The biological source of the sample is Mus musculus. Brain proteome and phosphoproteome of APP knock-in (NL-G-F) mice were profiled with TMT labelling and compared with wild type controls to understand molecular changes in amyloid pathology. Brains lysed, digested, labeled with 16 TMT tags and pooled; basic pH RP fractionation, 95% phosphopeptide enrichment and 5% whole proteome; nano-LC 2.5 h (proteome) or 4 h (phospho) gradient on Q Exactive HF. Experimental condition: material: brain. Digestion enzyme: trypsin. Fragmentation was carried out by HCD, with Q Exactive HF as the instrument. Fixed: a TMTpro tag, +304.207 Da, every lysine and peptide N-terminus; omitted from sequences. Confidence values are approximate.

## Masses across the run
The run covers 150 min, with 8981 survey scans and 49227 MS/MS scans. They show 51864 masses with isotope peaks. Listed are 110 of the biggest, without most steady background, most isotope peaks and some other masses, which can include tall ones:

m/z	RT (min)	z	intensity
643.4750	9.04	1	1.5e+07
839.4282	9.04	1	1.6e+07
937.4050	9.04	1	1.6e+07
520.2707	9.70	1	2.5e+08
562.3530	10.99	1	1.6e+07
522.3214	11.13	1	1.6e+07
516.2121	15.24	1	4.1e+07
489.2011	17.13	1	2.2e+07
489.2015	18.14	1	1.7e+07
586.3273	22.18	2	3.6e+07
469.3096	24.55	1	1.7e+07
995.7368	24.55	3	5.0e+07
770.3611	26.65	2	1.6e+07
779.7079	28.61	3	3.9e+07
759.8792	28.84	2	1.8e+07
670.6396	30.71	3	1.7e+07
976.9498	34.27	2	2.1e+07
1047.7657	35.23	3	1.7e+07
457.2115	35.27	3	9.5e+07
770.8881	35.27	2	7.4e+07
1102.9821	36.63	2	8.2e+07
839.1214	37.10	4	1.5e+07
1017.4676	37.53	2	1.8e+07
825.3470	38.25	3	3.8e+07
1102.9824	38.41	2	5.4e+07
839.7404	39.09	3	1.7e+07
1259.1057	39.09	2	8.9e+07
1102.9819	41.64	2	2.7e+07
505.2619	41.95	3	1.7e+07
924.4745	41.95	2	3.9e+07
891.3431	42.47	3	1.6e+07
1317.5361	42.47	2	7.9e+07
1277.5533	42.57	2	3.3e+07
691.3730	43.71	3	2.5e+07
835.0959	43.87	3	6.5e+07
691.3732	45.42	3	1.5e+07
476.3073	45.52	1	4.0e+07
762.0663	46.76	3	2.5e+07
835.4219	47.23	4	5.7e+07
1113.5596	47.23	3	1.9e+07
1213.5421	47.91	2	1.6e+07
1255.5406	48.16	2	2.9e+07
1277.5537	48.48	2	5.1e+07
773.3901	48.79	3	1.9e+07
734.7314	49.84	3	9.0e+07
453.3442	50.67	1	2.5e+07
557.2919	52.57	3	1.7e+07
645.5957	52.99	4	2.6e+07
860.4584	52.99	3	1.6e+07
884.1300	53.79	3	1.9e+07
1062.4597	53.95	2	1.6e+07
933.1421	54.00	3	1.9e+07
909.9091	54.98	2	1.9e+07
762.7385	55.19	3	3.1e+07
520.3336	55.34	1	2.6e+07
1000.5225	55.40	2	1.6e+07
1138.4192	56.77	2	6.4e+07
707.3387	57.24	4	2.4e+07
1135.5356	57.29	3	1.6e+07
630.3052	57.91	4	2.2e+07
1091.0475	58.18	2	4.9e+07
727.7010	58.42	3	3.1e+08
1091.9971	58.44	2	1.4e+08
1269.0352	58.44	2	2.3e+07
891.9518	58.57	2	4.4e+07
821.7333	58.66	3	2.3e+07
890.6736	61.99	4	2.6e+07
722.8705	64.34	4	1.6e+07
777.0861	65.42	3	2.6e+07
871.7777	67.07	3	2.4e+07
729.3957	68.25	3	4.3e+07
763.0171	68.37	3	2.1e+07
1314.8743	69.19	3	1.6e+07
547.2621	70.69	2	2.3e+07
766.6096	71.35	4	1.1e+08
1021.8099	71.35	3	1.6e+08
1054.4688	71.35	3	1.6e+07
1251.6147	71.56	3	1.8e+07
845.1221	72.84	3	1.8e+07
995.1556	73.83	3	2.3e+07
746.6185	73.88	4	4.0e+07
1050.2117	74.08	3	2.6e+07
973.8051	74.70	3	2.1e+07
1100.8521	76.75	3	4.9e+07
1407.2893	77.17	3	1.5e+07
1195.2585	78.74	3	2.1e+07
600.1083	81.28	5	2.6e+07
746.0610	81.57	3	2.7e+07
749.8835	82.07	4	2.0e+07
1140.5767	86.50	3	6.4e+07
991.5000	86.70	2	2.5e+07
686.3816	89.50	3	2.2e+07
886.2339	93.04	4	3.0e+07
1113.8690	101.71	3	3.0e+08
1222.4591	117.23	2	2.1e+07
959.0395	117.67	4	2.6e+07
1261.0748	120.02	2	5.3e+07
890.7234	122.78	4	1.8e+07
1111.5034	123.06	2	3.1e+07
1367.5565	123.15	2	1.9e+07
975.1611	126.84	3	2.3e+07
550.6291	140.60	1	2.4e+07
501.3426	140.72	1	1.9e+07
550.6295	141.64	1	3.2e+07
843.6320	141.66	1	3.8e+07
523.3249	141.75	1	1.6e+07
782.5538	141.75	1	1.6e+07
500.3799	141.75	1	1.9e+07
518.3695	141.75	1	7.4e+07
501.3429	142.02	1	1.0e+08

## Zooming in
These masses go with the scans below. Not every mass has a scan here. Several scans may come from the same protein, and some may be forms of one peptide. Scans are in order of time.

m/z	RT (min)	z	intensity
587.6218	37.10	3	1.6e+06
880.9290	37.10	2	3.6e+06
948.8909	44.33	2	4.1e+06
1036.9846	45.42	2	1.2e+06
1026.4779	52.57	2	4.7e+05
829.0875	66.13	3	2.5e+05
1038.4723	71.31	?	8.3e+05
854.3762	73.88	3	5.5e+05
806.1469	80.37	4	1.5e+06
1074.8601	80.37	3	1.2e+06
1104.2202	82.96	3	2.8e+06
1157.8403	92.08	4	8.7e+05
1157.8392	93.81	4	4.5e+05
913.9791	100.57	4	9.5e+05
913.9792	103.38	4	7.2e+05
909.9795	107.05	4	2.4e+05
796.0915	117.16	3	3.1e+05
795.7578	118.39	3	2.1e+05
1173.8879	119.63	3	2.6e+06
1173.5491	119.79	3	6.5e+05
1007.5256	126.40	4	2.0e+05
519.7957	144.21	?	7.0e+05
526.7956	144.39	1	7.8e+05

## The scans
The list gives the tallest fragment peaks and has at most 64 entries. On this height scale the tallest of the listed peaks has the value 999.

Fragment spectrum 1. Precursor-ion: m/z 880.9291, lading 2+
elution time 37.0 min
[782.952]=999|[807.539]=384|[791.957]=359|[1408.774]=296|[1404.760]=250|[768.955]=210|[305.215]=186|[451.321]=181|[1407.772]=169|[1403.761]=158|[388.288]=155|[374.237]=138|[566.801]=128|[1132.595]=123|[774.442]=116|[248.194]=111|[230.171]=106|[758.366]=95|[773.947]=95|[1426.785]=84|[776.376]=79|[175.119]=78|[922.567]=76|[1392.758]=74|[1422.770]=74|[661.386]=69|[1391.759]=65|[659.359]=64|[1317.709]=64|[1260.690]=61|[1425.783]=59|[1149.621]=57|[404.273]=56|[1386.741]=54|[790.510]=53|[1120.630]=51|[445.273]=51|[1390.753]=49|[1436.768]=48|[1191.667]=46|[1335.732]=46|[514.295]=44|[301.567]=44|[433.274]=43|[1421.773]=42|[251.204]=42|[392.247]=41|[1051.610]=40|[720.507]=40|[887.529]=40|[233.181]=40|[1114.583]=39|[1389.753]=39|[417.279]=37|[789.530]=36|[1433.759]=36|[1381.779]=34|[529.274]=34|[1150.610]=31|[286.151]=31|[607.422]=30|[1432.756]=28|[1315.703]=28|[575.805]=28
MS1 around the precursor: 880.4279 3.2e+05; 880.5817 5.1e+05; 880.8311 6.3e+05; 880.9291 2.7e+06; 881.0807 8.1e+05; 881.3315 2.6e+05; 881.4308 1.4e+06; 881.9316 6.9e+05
Peak annotations:
y1 +K: 451.321
y2 +R: 607.422
y3 +I: 720.507
y4 +S: 807.539
y4^2+: 404.273
y5 +D: 922.567
y6 +E: 1051.610
y4-H2O: 789.530
y4-NH3: 790.510
y7-H3PO4: 1120.630
y8-H3PO4: 1191.667
b2-H3PO4: 445.273
intact tag: 305.215
Possible sequences:
- S[+79.9663]AS[+79.9663]EDSIRK: 99%

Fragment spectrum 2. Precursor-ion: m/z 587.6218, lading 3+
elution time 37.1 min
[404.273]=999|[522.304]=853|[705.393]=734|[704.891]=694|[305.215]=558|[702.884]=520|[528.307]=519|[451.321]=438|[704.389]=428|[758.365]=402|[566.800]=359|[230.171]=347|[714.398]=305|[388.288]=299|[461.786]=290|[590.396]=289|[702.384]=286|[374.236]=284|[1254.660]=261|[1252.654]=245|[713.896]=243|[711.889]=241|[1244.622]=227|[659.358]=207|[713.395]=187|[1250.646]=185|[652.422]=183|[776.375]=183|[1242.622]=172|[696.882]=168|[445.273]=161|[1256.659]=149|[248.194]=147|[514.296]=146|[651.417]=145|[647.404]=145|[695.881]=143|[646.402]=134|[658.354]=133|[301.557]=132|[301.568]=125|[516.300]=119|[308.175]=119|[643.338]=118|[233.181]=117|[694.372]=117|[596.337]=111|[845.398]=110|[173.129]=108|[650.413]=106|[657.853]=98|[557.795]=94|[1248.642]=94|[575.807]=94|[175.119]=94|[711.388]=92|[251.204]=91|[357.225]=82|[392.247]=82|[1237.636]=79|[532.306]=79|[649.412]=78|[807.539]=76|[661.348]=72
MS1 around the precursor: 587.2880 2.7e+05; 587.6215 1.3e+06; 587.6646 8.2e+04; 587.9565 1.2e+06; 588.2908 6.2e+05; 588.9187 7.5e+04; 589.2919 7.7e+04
The same neutral mass as scan 1, at another charge and at about the same time. Shared peaks include scan 1's y1, y4 and y4^2+.
Peak annotations:
y1 +K: 451.321
y4 +SIR: 807.539
y4^2+: 404.273
y5^2+ +D: 461.786
y2-NH3: 590.396
y8-H3PO4^2+: 596.337
b2-H3PO4: 445.273
intact tag: 305.215
Possible sequences:
- S[+79.9663]AS[+79.9663]EDSIRK: 60%
- SAS[+79.9663]EDS[+79.9663]IRK: 20%
- S[+79.9663]ASEDS[+79.9663]IRK: 15%

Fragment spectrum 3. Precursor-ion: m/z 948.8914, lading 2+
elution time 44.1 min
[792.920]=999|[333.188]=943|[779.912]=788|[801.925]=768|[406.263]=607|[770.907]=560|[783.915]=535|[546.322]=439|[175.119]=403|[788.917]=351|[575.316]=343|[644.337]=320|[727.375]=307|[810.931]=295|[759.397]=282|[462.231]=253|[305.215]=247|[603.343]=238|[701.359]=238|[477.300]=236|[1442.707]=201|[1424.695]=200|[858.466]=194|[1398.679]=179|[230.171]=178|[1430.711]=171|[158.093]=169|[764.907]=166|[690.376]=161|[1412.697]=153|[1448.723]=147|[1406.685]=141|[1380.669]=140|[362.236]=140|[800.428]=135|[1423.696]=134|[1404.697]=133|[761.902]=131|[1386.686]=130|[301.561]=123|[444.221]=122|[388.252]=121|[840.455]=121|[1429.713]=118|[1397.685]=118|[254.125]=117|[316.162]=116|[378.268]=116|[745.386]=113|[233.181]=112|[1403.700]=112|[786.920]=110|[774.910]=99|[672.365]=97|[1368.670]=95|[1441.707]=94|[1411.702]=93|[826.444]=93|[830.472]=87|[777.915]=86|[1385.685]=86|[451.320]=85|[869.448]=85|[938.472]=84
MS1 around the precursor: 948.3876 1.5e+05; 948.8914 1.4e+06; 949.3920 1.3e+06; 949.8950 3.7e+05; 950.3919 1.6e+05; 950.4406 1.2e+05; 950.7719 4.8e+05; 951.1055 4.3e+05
Peak annotations:
y1 +R: 175.119
y3 +GT: 333.188
y4 +E: 462.231
y5 +L: 575.316
b1 +T: 406.263
b2 +A: 477.300
y1-NH3: 158.093
y3-NH3: 316.162
y4-H2O: 444.221
y6-H3PO4: 644.337
y7-H3PO4: 745.386
b3-H3PO4: 546.322
b4-H3PO4: 603.343
b5-H3PO4: 690.376
a1: 378.268
intact tag: 305.215
Possible sequences:
- TAS[+79.9663]GSS[+79.9663]VTS[+79.9663]LEGTR: 75%
- TAS[+79.9663]GS[+79.9663]SVTS[+79.9663]LEGTR: 10%
- TASGS[+79.9663]S[+79.9663]VTS[+79.9663]LEGTR: 10%

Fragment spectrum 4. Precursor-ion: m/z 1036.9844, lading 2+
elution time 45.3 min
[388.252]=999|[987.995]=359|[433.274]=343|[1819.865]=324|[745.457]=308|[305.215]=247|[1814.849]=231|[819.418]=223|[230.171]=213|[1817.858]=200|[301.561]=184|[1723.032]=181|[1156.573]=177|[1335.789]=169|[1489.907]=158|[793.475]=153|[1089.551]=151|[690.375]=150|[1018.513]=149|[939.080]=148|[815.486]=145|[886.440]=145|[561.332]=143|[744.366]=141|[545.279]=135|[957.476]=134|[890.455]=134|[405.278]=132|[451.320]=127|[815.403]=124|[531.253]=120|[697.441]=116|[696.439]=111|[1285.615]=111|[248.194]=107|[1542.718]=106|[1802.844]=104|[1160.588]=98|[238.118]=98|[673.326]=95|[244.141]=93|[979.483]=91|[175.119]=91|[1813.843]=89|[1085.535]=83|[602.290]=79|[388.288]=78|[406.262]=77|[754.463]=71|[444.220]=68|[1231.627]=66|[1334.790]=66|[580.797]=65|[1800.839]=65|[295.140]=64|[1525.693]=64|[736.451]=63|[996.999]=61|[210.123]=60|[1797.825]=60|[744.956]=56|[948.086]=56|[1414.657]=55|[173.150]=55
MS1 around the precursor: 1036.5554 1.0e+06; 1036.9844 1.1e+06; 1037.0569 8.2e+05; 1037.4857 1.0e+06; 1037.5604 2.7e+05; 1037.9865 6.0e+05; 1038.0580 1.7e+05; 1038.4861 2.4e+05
Peak annotations:
y1 +R: 175.119
b1 +Q: 433.274
b2 +Q: 561.332
b3 +E: 690.375
b4 +E: 819.418
b5 +A: 890.455
b6 +Q: 1018.513
b7 +A: 1089.551
b8 +A: 1160.588
b9 +A: 1231.627
y2-H3PO4: 244.141
y4-H3PO4: 444.220
y5-H3PO4: 531.253
y6-H3PO4: 602.290
y7-H3PO4: 673.326
y8-H3PO4: 744.366
y9-H3PO4: 815.403
y10-H3PO4: 886.440
y11-H3PO4: 957.476
y12-H3PO4: 1085.535
y13-H3PO4: 1156.573
y15-H3PO4: 1414.657
y16-H3PO4: 1542.718
a1: 405.278
parent-H3PO4^2+: 987.995
intact tag: 305.215
Possible sequences:
- QQEEAQAAAAAASAES[+79.9663]R: 98%

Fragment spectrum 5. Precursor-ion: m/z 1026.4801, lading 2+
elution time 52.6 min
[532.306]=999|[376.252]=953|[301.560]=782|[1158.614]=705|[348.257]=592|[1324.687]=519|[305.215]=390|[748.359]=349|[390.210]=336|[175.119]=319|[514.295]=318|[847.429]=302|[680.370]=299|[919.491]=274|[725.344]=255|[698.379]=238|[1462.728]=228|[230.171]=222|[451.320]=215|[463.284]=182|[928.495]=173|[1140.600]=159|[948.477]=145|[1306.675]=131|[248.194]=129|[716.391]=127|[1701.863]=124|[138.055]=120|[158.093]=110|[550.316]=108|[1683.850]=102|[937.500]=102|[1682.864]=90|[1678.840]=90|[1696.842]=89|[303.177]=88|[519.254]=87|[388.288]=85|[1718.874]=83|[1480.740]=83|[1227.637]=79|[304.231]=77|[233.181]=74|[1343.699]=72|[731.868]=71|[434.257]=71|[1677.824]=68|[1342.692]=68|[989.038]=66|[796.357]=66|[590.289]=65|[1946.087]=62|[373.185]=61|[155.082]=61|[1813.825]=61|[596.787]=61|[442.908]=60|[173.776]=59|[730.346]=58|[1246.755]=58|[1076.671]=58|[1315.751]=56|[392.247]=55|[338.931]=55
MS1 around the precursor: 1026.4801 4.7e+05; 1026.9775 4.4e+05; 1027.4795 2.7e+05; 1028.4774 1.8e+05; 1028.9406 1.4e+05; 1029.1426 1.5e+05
Peak annotations:
y1 +R: 175.119
y2 +Q: 303.177
y3 +S: 390.210
y4 +E: 519.254
y5 +A: 590.289
y7 +GT: 748.359
y8 +V: 847.429
y9 +T: 948.477
y11 +PL: 1158.614
b1 +A: 376.252
b2 +S: 463.284
y1-NH3: 158.093
y3-NH3: 373.185
y7-H2O: 730.346
y11-H2O: 1140.600
y12-H3PO4: 1227.637
y13-H3PO4: 1324.687
b3-H3PO4: 532.306
b5-H3PO4: 796.357
a1: 348.257
intact tag: 305.215
Possible sequences:
- ASS[+79.9663]PS[+79.9663]PLTVGTAESQR: 90%

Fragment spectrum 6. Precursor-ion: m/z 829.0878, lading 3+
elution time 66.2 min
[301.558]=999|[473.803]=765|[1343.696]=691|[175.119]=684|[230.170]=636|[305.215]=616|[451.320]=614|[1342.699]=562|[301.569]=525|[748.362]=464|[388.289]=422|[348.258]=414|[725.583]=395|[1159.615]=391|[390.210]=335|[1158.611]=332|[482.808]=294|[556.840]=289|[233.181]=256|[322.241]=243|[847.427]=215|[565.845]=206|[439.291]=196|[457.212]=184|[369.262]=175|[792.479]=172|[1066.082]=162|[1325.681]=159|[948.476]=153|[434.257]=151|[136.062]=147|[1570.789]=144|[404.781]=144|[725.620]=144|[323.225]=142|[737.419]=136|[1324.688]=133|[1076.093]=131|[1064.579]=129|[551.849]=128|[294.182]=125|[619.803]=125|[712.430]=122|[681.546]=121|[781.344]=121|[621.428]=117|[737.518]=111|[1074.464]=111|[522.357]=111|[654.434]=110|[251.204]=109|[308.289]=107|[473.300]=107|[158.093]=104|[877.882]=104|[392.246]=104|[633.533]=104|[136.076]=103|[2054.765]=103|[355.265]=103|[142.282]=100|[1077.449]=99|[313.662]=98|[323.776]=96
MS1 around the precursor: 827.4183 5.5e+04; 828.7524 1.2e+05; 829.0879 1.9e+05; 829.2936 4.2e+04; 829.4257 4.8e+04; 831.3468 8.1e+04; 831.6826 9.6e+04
Peak annotations:
y1 +R: 175.119
y3 +SQ: 390.210
y7: 748.362
y8 +V: 847.427
y9 +T: 948.476
y11 +PL: 1158.611
b1 +K: 737.518
b1^2+: 369.262
b2^2+ +A: 404.781
y1-NH3: 158.093
y13-H3PO4: 1324.688
b3-H3PO4^2+: 439.291
b4-H3PO4^2+: 482.808
intact tag: 305.215
y11 isotope: 1159.615
y13-H3PO4 isotope: 1325.681
Possible sequences:
- KAS[+79.9663]SPS[+79.9663]PLTVGTAESQR selected as M+1: 55%
- KAS[+79.9663]S[+79.9663]PSPLTVGTAESQR selected as M+1: 30%
- KASS[+79.9663]PS[+79.9663]PLTVGTAESQR selected as M+1: 15%

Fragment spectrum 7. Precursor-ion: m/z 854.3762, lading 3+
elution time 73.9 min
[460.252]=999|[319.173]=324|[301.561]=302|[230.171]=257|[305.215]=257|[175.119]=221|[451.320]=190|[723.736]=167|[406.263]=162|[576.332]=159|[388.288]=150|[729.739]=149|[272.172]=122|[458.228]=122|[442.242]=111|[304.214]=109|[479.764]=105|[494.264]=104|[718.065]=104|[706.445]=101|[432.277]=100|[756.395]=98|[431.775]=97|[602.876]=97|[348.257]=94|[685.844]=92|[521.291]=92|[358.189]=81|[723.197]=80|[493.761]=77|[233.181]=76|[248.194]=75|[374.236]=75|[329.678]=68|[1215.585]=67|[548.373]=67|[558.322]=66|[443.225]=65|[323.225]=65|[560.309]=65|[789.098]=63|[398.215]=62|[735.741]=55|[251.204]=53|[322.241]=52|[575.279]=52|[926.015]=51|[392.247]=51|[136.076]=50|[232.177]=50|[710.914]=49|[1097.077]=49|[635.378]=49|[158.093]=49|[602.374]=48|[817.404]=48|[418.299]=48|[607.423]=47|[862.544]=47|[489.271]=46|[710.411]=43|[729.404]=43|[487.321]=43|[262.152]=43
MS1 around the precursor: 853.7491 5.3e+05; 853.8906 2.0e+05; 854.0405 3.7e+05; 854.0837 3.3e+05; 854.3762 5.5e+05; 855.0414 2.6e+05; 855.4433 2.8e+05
Peak annotations:
y1 +R: 175.119
y2 +S: 262.152
y4 +PT: 460.252
y5 +D: 575.279
y7 +LE: 817.404
b3 +RSS: 635.378
y1-NH3: 158.093
y4-H2O: 442.242
y4-NH3: 443.225
Imm-Y: 136.076
intact tag: 305.215
Possible sequences:
- RSSSY[+79.9663]HVS[+79.9663]M[+15.9949]DLLEDPTSR selected as M+1: 50%
- RSSS[+79.9663]Y[+79.9663]HVSM[+15.9949]DLLEDPTSR selected as M+1: 15%

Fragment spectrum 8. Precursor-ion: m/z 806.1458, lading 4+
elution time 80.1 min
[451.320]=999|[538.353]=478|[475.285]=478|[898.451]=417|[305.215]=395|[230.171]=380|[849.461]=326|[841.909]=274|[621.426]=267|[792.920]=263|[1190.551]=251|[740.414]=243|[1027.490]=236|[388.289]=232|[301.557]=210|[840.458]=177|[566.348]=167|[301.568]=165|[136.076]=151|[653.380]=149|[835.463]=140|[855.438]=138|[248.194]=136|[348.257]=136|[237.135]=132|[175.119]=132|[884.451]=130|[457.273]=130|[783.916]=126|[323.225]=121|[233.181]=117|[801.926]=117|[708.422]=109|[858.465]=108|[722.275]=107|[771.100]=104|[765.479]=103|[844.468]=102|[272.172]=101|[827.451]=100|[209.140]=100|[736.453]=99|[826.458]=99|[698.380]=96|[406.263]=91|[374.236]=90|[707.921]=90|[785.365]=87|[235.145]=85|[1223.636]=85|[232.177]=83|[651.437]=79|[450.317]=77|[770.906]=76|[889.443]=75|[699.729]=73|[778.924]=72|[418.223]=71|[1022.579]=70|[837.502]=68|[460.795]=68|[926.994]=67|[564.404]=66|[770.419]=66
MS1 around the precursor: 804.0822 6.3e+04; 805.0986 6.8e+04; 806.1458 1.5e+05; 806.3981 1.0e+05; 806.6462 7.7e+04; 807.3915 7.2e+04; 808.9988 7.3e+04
Peak annotations:
y1 +K: 451.320
y2 +D: 566.348
y3 +S: 653.380
y4 +S: 740.414
y5 +D: 855.438
y7 +GD: 1027.490
y8 +Y: 1190.551
b1 +T: 406.263
b13^2+: 785.365
b14^2+ +I: 841.909
b15^2+ +I: 898.451
b2-H3PO4: 475.285
b14-H3PO4^2+: 792.920
b15-H3PO4^2+: 849.461
b15-H2O^2+: 889.443
internal HV-CO: 209.140
internal HV: 237.135
Imm-Y: 136.076
intact tag: 305.215
Possible sequences:
- TS[+79.9663]PTSGEGTRPGGIIHVYGDDSSDK: 90%

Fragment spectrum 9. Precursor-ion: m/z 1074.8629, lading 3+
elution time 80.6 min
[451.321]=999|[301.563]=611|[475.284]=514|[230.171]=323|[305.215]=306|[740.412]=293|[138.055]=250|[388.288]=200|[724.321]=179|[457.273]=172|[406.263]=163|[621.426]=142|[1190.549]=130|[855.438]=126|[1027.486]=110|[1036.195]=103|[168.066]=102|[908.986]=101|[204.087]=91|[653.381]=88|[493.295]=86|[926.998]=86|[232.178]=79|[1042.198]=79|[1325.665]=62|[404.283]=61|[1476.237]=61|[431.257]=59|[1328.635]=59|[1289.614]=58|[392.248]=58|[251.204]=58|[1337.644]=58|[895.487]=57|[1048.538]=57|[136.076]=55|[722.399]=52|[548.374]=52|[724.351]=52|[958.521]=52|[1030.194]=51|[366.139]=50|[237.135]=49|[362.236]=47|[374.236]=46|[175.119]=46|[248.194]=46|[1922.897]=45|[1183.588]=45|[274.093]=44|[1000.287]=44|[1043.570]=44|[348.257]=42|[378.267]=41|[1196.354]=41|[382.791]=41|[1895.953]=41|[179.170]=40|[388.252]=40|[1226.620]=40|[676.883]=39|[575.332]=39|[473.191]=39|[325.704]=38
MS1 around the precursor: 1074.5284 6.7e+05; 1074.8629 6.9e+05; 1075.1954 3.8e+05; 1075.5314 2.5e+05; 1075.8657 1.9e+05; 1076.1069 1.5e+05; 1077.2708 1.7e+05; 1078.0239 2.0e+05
Peak annotations:
y1 +K: 451.321
y3 +SD: 653.381
y4 +S: 740.412
y5 +D: 855.438
y7 +GD: 1027.486
y8 +Y: 1190.549
y9 +V: 1289.614
b1 +T: 406.263
b2 +S: 493.295
y4-H2O: 722.399
b2-H2O: 475.284
a1: 378.267
internal PGGIIH: 575.332
Imm-Y: 136.076
intact tag: 305.215
Possible sequences:
- TSPT[+79.9663]SGEGTRPGGIIHVYGDDSSDK selected as M+1: 35%
- TSPTS[+79.9663]GEGTRPGGIIHVYGDDSSDK selected as M+1: 30%
- TS[+79.9663]PTSGEGTRPGGIIHVYGDDSSDK selected as M+1: 15%
- TSPTSGEGT[+79.9663]RPGGIIHVYGDDSSDK selected as M+1: 5%

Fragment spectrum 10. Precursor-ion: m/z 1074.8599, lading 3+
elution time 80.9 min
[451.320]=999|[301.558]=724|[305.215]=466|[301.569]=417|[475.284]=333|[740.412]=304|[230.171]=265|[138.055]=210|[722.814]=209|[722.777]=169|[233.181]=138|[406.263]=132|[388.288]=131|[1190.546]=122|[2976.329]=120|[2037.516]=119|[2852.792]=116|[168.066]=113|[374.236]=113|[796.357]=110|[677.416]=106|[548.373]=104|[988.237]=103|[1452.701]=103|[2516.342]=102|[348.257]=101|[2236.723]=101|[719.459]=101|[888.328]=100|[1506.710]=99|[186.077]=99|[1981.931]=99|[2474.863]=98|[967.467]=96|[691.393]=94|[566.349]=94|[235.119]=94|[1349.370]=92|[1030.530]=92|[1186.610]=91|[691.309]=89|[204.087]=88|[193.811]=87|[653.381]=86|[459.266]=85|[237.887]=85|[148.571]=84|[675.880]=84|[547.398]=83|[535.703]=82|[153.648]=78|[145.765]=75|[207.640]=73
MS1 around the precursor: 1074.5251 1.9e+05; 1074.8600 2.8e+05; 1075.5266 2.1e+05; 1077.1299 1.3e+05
Peak annotations:
y1 +K: 451.320
y2 +D: 566.349
y3 +S: 653.381
y4 +S: 740.412
y8: 1190.546
b1 +T: 406.263
b4 +SPT: 691.393
b2-H2O: 475.284
intact tag: 305.215
Possible sequences:
- TSPTS[+79.9663]GEGTRPGGIIHVYGDDSSDK selected as M+1: 55%
- TS[+79.9663]PTSGEGTRPGGIIHVYGDDSSDK selected as M+1: 25%
- TSPTSGEGT[+79.9663]RPGGIIHVYGDDSSDK selected as M+1: 5%

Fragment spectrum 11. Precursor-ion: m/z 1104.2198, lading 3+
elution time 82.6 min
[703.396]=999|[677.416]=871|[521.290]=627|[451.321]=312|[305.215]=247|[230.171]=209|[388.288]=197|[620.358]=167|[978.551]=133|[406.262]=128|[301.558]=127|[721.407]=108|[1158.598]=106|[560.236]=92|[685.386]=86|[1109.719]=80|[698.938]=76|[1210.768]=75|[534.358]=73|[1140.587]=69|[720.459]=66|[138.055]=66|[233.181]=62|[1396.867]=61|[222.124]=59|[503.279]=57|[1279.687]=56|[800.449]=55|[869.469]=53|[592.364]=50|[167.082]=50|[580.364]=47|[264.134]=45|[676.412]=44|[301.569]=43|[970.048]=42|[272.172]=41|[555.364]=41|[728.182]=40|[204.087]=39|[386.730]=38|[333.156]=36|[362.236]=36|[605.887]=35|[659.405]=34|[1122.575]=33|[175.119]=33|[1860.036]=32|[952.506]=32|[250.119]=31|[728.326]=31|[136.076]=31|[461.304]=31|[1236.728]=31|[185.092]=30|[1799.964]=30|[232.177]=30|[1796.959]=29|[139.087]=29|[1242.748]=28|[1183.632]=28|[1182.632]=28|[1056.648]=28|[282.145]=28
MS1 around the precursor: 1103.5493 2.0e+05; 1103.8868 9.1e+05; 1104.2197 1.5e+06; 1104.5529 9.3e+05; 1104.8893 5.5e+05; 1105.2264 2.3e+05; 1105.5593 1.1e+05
Peak annotations:
y1 +K: 451.321
y2 +E: 580.364
y3 +P: 677.416
y4 +K: 1109.719
y4^2+: 555.364
y5 +T: 1210.768
y5^2+: 605.887
y7 +SV: 1396.867
y7^2+: 698.938
y12^2+: 978.551
b1 +T: 406.262
b2 +D: 521.290
b3 +V: 620.358
b4 +T: 721.407
y3-H2O: 659.405
b2-H2O: 503.279
b4-H2O: 703.396
b5-H2O: 800.449
a3: 592.364
internal PS-H2O: 167.082
internal PS: 185.092
internal PPS-H2O: 264.134
internal PPS: 282.145
internal TK: 534.358
internal PPSYD: 560.236
internal SVTK: 720.459
Imm-Y: 136.076
intact tag: 305.215
Possible sequences:
- TDVTPS[+79.9663]TTS[+79.9663]PPSYDSVTKPEK selected as M+1: 30%
- TDVTPST[+79.9663]TS[+79.9663]PPSYDSVTKPEK selected as M+1: 25%
- TDVTPSTT[+79.9663]S[+79.9663]PPSYDSVTKPEK selected as M+1: 10%
- TDVT[+79.9663]PSTTS[+79.9663]PPSYDSVTKPEK selected as M+1: 10%

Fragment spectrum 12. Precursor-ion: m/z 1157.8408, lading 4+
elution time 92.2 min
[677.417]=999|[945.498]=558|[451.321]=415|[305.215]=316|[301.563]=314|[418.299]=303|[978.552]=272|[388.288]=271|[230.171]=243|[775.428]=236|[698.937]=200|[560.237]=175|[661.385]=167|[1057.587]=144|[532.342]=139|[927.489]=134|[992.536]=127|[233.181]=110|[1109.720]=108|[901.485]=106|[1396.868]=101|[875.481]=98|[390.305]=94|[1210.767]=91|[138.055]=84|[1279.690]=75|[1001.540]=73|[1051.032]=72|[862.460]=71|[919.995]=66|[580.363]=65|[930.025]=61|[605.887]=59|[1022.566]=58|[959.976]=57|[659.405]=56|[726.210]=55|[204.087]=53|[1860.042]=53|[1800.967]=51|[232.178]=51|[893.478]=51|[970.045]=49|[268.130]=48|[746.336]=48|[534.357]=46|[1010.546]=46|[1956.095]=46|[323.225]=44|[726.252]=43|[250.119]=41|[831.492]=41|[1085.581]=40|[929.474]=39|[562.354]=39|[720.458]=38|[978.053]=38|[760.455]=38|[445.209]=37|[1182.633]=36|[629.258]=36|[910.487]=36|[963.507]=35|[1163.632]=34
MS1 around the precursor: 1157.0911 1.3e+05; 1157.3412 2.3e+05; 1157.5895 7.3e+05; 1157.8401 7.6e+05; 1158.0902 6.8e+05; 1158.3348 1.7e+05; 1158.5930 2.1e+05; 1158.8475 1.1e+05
Peak annotations:
y1 +K: 451.321
y2 +E: 580.363
y3 +P: 677.417
y4 +K: 1109.720
y5 +T: 1210.767
y5^2+: 605.887
y7 +SV: 1396.868
y7^2+: 698.937
y11^2+: 930.025
y12 +P: 1956.095
y12^2+: 978.552
b1 +L: 418.299
b2 +N: 532.342
b3 +E: 661.385
b4 +N: 775.428
b5 +S: 862.460
b6 +T: 963.507
y2-H2O: 562.354
y3-H2O: 659.405
y12-NH3^2+: 970.045
b6-H2O: 945.498
b11-H3PO4^2+: 910.487
b13-H3PO4^2+: 1010.546
b13-NH3^2+: 1051.032
a1: 390.305
internal PPSY: 445.209
internal TK: 534.357
internal PPSYD: 560.237
internal SVTK: 720.458
internal TPEK: 760.455
intact tag: 305.215
Possible sequences:
- LNENSTPEKT[+79.9663]DVTPSTTS[+79.9663]PPSYDSVTKPEK selected as M+2: 35%
- LNENST[+79.9663]PEKTDVTPSTTS[+79.9663]PPSYDSVTKPEK selected as M+2: 20%
- LNENSTPEKTDVT[+79.9663]PSTTS[+79.9663]PPSYDSVTKPEK selected as M+2: 15%
- LNENSTPEKT[+79.9663]DVTPS[+79.9663]TTSPPSYDSVTKPEK selected as M+2: 5%

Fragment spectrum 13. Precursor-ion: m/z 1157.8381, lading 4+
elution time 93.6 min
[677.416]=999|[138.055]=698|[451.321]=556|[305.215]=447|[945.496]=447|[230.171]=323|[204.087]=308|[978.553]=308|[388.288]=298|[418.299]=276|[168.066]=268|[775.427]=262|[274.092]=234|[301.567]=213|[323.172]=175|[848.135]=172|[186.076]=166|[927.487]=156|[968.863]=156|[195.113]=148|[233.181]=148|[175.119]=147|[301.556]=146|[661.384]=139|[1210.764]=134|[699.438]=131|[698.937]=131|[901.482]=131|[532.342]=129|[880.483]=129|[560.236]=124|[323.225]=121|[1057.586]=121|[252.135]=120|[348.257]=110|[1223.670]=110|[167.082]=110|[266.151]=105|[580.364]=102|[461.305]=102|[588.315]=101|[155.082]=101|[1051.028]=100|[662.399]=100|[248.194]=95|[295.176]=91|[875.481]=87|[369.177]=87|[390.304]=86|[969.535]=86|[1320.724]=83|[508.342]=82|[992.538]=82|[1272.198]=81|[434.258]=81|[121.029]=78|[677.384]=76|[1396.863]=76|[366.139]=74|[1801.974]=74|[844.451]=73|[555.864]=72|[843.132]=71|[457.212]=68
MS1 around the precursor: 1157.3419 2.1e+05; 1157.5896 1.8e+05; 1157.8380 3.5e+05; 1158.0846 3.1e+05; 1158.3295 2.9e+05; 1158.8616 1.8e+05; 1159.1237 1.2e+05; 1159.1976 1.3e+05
Peak annotations:
y1 +K: 451.321
y2 +E: 580.364
y3 +P: 677.416
y5 +TK: 1210.764
y7 +SV: 1396.863
y7^2+: 698.937
y12^2+: 978.553
b1 +L: 418.299
b2 +N: 532.342
b3 +E: 661.384
b4 +N: 775.427
b5-H2O: 844.451
b6-H3PO4: 945.496
b13-NH3^2+: 1051.028
a1: 390.304
internal PPSYD: 560.236
internal PEKTD: 875.481
intact tag: 305.215
y7^2+ isotope: 699.438
Possible sequences:
- LNENST[+79.9663]PEKTDVTPSTTS[+79.9663]PPSYDSVTKPEK selected as M+2: 20%
- LNENST[+79.9663]PEKTDVT[+79.9663]PSTTSPPSYDSVTKPEK selected as M+2: 15%
- LNENS[+79.9663]TPEKTDVTPSTTS[+79.9663]PPSYDSVTKPEK selected as M+2: 10%
- LNENS[+79.9663]TPEKTDVT[+79.9663]PSTTSPPSYDSVTKPEK selected as M+2: 10%

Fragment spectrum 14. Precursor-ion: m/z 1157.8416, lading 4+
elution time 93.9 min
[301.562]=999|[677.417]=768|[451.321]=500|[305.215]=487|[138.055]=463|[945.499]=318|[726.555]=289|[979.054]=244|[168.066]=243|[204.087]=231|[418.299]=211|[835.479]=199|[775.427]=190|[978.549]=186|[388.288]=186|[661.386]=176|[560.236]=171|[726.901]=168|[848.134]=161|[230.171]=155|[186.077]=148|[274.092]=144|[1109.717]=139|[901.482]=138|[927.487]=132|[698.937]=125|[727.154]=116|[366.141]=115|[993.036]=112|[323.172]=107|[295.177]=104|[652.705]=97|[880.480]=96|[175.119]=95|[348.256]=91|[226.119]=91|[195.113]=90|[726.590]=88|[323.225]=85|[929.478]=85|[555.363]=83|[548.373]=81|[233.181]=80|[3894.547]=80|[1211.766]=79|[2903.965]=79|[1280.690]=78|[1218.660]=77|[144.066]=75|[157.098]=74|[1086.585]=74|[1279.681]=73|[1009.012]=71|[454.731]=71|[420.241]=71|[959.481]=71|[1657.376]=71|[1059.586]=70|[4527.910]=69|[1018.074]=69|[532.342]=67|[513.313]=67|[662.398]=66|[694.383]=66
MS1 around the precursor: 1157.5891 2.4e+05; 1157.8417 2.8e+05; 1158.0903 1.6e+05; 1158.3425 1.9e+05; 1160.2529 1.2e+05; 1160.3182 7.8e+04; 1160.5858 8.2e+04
Peak annotations:
y1 +K: 451.321
y3 +PE: 677.417
y4 +K: 1109.717
y4^2+: 555.363
y7^2+ +SVT: 698.937
y12^2+: 978.549
y12^3+: 652.705
b1 +L: 418.299
b2 +N: 532.342
b3 +E: 661.386
b4 +N: 775.427
b11^2+: 959.481
b12^2+ +V: 1009.012
b6-H3PO4: 945.499
internal PPSYD: 560.236
intact tag: 305.215
y12^2+ isotope: 979.054
Possible sequences:
- LNENST[+79.9663]PEKTDVTPSTTS[+79.9663]PPSYDSVTKPEK selected as M+2: 35%
- LNENST[+79.9663]PEKTDVT[+79.9663]PSTTSPPSYDSVTKPEK selected as M+2: 15%
- LNENS[+79.9663]TPEKTDVTPSTTS[+79.9663]PPSYDSVTKPEK selected as M+2: 10%
- LNENST[+79.9663]PEKTDVTPS[+79.9663]TTSPPSYDSVTKPEK selected as M+2: 5%

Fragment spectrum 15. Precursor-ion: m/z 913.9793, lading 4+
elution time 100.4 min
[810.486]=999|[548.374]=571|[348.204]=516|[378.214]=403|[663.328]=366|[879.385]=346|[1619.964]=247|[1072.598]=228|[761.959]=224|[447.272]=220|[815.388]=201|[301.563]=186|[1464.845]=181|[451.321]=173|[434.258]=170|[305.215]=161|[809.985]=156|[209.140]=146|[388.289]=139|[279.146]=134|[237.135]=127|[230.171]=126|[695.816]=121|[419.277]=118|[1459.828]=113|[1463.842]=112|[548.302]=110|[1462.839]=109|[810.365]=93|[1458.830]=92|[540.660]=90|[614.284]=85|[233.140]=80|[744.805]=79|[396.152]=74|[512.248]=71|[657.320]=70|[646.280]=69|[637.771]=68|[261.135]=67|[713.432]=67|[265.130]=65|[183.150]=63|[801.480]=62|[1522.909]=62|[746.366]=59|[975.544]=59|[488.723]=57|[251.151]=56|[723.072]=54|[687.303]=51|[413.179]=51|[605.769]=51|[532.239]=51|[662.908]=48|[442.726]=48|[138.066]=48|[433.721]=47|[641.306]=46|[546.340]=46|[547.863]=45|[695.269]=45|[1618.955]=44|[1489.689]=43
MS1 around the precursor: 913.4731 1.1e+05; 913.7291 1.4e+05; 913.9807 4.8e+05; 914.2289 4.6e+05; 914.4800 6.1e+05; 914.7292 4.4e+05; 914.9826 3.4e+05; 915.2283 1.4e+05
Peak annotations:
y1 +K: 451.321
y2 +P: 548.374
y4^2+ +NK: 547.863
y6^2+ +TE: 662.908
y7^2+ +T: 713.432
y8 +P: 1522.909
y8^2+: 761.959
y9 +P: 1619.964
y9^2+: 810.486
y9^3+: 540.660
b1 +E: 434.258
b2 +N: 548.302
b3 +D: 663.328
b4 +M[+15.9949]: 810.365
y9-H2O^2+: 801.480
b4-CH4SO: 746.366
b5-H3PO4: 879.385
b11-H3PO4: 1489.689
internal HV-CO: 209.140
internal HV: 237.135
internal IH: 251.151
internal PIH: 348.204
internal PSNN: 413.179
internal VPIH: 447.272
internal PSNNV: 512.248
internal PTTENK: 975.544
intact tag: 305.215
Possible sequences:
- ENDM[+15.9949]S[+79.9663]PSNNVVPIHVPPTTENKPK: 98%

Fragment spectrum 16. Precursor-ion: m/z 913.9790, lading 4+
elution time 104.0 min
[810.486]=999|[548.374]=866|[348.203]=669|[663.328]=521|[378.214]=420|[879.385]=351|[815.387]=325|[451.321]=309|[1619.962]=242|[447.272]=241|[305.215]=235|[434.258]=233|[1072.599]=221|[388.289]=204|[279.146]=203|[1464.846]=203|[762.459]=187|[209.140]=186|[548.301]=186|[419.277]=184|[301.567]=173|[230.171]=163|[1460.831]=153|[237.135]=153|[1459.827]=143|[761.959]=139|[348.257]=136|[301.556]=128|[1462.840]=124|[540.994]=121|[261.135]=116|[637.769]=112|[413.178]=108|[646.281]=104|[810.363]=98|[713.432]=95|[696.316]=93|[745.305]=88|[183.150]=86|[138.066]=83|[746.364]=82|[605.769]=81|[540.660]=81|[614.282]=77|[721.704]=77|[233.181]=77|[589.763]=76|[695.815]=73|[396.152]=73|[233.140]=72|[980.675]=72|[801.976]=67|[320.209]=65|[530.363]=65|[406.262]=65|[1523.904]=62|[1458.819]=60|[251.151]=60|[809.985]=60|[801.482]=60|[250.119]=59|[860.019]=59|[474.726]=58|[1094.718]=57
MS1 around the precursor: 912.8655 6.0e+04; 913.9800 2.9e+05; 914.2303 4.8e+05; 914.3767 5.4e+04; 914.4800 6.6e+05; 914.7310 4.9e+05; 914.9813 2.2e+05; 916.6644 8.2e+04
The same precursor as scan 15, but 4 min later. Shared peaks include that scan's b4, y1, y2, y7^2+, y8^2+, y9, y9^2+ and y9^3+.
Peak annotations:
y1 +K: 451.321
y2 +P: 548.374
y3 +K: 980.675
y4 +N: 1094.718
y7^2+ +TTE: 713.432
y8^2+ +P: 761.959
y9 +P: 1619.962
y9^2+: 810.486
y9^3+: 540.660
y10^2+ +V: 860.019
b1 +E: 434.258
b2 +N: 548.301
b3 +D: 663.328
b4 +M[+15.9949]: 810.363
y2-H2O: 530.363
y9-H2O^2+: 801.482
y9-NH3^2+: 801.976
b4-CH4SO: 746.364
b5-H3PO4: 879.385
a1: 406.262
internal HV-CO: 209.140
internal HV: 237.135
internal IH: 251.151
internal PIH: 348.203
internal PSNN: 413.178
internal VPIH: 447.272
intact tag: 305.215
y9^3+ isotope: 540.994
y8^2+ isotope: 762.459
Possible sequences:
- ENDM[+15.9949]S[+79.9663]PSNNVVPIHVPPTTENKPK: 90%
- ENDM[+15.9949]SPS[+79.9663]NNVVPIHVPPTTENKPK: 5%

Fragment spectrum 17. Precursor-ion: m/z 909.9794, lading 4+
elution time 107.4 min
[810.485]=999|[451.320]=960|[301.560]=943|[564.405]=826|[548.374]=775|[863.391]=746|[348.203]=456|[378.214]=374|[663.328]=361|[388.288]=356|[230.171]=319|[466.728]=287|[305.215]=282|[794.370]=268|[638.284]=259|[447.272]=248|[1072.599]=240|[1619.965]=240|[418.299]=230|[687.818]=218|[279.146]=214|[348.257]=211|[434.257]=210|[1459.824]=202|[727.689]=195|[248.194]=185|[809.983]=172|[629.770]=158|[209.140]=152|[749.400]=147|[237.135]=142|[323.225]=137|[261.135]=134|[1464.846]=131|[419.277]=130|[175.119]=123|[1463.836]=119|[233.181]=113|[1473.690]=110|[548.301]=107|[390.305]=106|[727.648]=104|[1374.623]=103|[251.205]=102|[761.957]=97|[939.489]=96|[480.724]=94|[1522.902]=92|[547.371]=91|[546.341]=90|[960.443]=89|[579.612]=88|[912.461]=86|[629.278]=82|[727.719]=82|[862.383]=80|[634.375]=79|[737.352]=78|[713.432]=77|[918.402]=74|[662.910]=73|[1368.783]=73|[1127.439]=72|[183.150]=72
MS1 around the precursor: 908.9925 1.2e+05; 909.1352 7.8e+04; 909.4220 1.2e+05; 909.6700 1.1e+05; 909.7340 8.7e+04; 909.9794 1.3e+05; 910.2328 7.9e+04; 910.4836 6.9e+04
Against scan 16, the neutral mass is about 16.00 Da lighter. The peaks in common include that scan's b2, b3, y1, y2, y7^2+, y8^2+, y9 and y9^2+. Shifted by that mass: that scan's b4 to 794.370.
Peak annotations:
y1 +K: 451.320
y2 +P: 548.374
y6^2+: 662.910
y7^2+ +T: 713.432
y8 +P: 1522.902
y8^2+: 761.957
y9 +P: 1619.965
y9^2+: 810.485
b1 +E: 434.257
b2 +N: 548.301
b3 +D: 663.328
b4 +M: 794.370
b5-H3PO4: 863.391
b6-H3PO4: 960.443
b7-H2O: 1127.439
b10-H3PO4: 1374.623
b11-H3PO4: 1473.690
internal PIH: 348.203
internal VPIH: 447.272
intact tag: 305.215
Possible sequences:
- ENDMS[+79.9663]PSNNVVPIHVPPTTENKPK: 99%

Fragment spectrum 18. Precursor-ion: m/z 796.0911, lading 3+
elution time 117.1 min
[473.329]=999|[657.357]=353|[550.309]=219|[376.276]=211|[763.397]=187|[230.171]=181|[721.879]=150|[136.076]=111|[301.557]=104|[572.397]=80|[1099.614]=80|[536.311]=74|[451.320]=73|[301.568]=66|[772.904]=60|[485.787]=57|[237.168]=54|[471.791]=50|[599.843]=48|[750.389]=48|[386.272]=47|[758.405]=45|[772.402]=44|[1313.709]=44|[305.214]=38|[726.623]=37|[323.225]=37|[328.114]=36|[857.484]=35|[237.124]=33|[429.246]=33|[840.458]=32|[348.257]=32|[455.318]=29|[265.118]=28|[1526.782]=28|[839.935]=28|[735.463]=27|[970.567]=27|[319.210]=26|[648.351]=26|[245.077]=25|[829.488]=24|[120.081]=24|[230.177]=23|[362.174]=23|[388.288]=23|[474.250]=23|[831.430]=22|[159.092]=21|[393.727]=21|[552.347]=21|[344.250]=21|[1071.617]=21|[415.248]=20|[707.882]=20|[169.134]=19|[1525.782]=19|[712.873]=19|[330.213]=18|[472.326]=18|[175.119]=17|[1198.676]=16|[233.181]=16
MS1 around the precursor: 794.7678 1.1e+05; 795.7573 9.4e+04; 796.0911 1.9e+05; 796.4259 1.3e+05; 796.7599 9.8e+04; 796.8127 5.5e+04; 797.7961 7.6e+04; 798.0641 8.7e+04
Peak annotations: none made
Possible sequences: no reliable match

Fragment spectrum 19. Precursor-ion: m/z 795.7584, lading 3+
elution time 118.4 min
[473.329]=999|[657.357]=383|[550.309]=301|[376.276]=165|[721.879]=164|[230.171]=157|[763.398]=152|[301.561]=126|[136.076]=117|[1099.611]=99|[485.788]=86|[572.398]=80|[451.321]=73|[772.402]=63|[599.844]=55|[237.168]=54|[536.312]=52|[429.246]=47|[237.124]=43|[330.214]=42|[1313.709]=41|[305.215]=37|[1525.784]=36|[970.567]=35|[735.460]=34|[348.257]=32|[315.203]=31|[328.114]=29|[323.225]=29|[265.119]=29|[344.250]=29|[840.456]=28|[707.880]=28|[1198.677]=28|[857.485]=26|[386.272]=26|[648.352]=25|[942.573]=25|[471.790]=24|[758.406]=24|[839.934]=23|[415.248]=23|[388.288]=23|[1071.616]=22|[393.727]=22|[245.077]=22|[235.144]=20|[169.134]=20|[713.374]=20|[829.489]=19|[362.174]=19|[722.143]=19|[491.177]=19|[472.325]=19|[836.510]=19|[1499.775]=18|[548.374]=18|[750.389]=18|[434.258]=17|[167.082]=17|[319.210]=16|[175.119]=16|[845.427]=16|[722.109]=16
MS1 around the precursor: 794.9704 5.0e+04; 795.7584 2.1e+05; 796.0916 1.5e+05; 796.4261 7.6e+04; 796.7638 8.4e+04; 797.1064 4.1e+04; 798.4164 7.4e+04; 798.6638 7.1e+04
Peak annotations: none made
Possible sequences: unknown

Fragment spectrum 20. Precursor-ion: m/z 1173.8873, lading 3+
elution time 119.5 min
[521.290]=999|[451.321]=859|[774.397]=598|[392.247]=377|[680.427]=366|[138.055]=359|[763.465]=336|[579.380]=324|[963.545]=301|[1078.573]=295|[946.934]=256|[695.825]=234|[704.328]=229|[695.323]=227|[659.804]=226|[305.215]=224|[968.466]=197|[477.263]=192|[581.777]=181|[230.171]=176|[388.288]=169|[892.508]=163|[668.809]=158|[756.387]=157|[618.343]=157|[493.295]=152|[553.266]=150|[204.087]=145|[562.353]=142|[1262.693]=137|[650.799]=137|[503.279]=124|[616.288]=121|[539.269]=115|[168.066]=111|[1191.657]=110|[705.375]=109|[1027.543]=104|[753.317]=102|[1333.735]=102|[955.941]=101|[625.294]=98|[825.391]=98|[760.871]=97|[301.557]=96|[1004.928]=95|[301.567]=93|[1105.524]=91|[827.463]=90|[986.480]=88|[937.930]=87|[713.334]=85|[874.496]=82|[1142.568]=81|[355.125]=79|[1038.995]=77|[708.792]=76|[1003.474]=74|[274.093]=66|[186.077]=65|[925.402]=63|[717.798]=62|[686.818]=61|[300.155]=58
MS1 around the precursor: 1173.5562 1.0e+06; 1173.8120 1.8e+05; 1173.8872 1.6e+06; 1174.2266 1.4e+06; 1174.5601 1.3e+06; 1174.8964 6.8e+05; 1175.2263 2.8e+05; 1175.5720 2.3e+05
Peak annotations:
y1 +K: 451.321
y2 +Q: 579.380
y3 +T: 680.427
y4 +M[+15.9949]: 827.463
y6 +AE: 1027.543
y7 +D: 1142.568
b1 +S: 392.247
b2 +E: 521.290
b3 +P: 618.343
b4 +S: 705.375
b16^2+: 1004.928
y2-NH3: 562.353
y4-CH4SO: 763.465
y5-CH4SO: 892.508
y6-CH4SO: 963.545
y7-CH4SO: 1078.573
y8-CH4SO: 1191.657
y9-CH4SO: 1262.693
y10-CH4SO: 1333.735
b2-H2O: 503.279
b5-H3PO4: 774.397
b7-H3PO4: 986.480
b11-H2O^2+: 717.798
b12-H3PO4^2+: 713.334
b12-H2O^2+: 753.317
b16-H3PO4^2+: 955.941
a2: 493.295
internal DLA: 300.155
intact tag: 305.215
Possible sequences:
- SEPSS[+79.9663]PDHGSSAIEQDLAALDAEM[+15.9949]TQK selected as M+1: 95%

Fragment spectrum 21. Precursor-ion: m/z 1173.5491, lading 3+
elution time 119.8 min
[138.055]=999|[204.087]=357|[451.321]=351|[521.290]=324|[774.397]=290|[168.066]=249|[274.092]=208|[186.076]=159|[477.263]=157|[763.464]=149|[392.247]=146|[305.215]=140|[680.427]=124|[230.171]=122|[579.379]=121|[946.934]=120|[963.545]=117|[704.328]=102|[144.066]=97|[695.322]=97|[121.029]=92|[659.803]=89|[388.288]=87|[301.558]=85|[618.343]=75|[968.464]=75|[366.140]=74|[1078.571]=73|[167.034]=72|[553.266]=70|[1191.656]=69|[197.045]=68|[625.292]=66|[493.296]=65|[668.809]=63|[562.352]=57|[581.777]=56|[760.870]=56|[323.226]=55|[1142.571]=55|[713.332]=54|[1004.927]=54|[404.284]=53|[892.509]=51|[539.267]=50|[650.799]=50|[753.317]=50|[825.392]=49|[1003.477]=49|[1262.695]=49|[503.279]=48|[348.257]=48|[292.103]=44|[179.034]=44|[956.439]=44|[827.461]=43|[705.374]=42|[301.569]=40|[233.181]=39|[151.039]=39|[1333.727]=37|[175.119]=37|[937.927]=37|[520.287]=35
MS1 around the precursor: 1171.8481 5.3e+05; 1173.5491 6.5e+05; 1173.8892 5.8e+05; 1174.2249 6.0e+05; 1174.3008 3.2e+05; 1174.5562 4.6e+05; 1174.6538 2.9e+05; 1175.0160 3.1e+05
Peak annotations:
y1 +K: 451.321
y2 +Q: 579.379
y3 +T: 680.427
y4 +M[+15.9949]: 827.461
y7 +DAE: 1142.571
b1 +S: 392.247
b2 +E: 521.290
b3 +P: 618.343
b4 +S: 705.374
b16^2+: 1004.927
y2-NH3: 562.352
y4-CH4SO: 763.464
y5-CH4SO: 892.509
y6-CH4SO: 963.545
y7-CH4SO: 1078.571
y8-CH4SO: 1191.656
y9-CH4SO: 1262.695
y10-CH4SO: 1333.727
b2-H2O: 503.279
b5-H3PO4: 774.397
b12-H3PO4^2+: 713.332
b12-H2O^2+: 753.317
a2: 493.296
intact tag: 305.215
Possible sequences:
- SEPSS[+79.9663]PDHGSSAIEQDLAALDAEM[+15.9949]TQK: 80%

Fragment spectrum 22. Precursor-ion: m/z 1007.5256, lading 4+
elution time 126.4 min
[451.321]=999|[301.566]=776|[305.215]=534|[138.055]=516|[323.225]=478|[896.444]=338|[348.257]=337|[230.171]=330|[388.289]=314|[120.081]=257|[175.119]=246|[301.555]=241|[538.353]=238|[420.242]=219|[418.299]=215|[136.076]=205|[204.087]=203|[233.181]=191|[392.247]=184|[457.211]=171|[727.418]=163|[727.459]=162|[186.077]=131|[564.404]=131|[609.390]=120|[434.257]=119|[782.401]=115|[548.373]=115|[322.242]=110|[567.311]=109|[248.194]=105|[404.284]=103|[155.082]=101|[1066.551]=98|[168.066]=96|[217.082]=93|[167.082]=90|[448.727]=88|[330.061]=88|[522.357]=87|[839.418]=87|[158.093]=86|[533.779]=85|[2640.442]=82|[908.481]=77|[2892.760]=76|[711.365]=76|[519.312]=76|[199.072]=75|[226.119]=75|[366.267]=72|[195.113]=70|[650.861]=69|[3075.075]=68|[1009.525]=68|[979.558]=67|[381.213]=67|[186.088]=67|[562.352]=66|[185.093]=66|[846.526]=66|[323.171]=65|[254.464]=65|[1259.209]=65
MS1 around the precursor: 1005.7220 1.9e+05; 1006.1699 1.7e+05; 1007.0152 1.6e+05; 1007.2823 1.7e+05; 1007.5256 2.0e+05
Peak annotations: none made
Possible sequences: none found

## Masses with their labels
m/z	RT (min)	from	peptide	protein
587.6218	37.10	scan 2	S[+79.9663]AS[+79.9663]EDSIRK (site uncertain)	Scn2a
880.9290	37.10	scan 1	S[+79.9663]AS[+79.9663]EDSIRK	Scn2a
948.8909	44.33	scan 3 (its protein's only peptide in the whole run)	TAS[+79.9663]GSS[+79.9663]VTS[+79.9663]LEGTR (site uncertain)	Ndrg1 (rests on one peptide)
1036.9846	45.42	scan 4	QQEEAQAAAAAASAES[+79.9663]R	Scn2a
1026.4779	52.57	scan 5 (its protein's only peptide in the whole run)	ASS[+79.9663]PS[+79.9663]PLTVGTAESQR	Dcp1a (rests on one peptide)
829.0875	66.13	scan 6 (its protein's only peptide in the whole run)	KAS[+79.9663]SPS[+79.9663]PLTVGTAESQR selected as M+1 (site uncertain)	Dcp1a (rests on one peptide)
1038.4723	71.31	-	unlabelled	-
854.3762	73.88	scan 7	RSSSY[+79.9663]HVS[+79.9663]M[+15.9949]DLLEDPTSR selected as M+1 (only a guess)	Scn2a, if the peptide is right
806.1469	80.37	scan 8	TS[+79.9663]PTSGEGTRPGGIIHVYGDDSSDK	Mapk8ip3
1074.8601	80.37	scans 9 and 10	TSPTS[+79.9663]GEGTRPGGIIHVYGDDSSDK selected as M+1 (site uncertain)	Mapk8ip3
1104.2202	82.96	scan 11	TDVTPS[+79.9663]TTS[+79.9663]PPSYDSVTKPEK selected as M+1 (only a guess)	Scn2a, if the peptide is right
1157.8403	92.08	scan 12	LNENSTPEKT[+79.9663]DVTPSTTS[+79.9663]PPSYDSVTKPEK selected as M+2 (only a guess)	Scn2a, if the peptide is right
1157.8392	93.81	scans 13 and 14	LNENST[+79.9663]PEKTDVTPSTTS[+79.9663]PPSYDSVTKPEK selected as M+2 (only a guess)	Scn2a, if the peptide is right
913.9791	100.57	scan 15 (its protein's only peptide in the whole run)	ENDM[+15.9949]S[+79.9663]PSNNVVPIHVPPTTENKPK	Rab11a (rests on one peptide)
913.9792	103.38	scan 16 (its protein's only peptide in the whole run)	ENDM[+15.9949]S[+79.9663]PSNNVVPIHVPPTTENKPK (site uncertain)	Rab11a (rests on one peptide)
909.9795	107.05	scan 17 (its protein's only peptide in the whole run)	ENDMS[+79.9663]PSNNVVPIHVPPTTENKPK	Rab11a (rests on one peptide)
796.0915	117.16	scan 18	unlabelled	-
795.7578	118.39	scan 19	unlabelled	-
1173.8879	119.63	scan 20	SEPSS[+79.9663]PDHGSSAIEQDLAALDAEM[+15.9949]TQK selected as M+1	Plcb1
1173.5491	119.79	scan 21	SEPSS[+79.9663]PDHGSSAIEQDLAALDAEM[+15.9949]TQK (uncertain)	Plcb1, if the peptide is right
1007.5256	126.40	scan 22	unlabelled	-
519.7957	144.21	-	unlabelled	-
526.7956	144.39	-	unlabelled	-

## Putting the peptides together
- Scans 1, 2 and 4: 2 peptides of Sodium channel protein type 2 subunit alpha (Scn2a, B1AWN6). These scans cover residues 456-472 and 526-534 of its 2006 residues. Scans 7, 11, 12, 13 and 14 may belong here too.
- Scans 5 and 6: 2 peptides of mRNA-decapping enzyme 1A (Dcp1a, Q91YD3). These scans cover residues 540-556 of its 602 residues.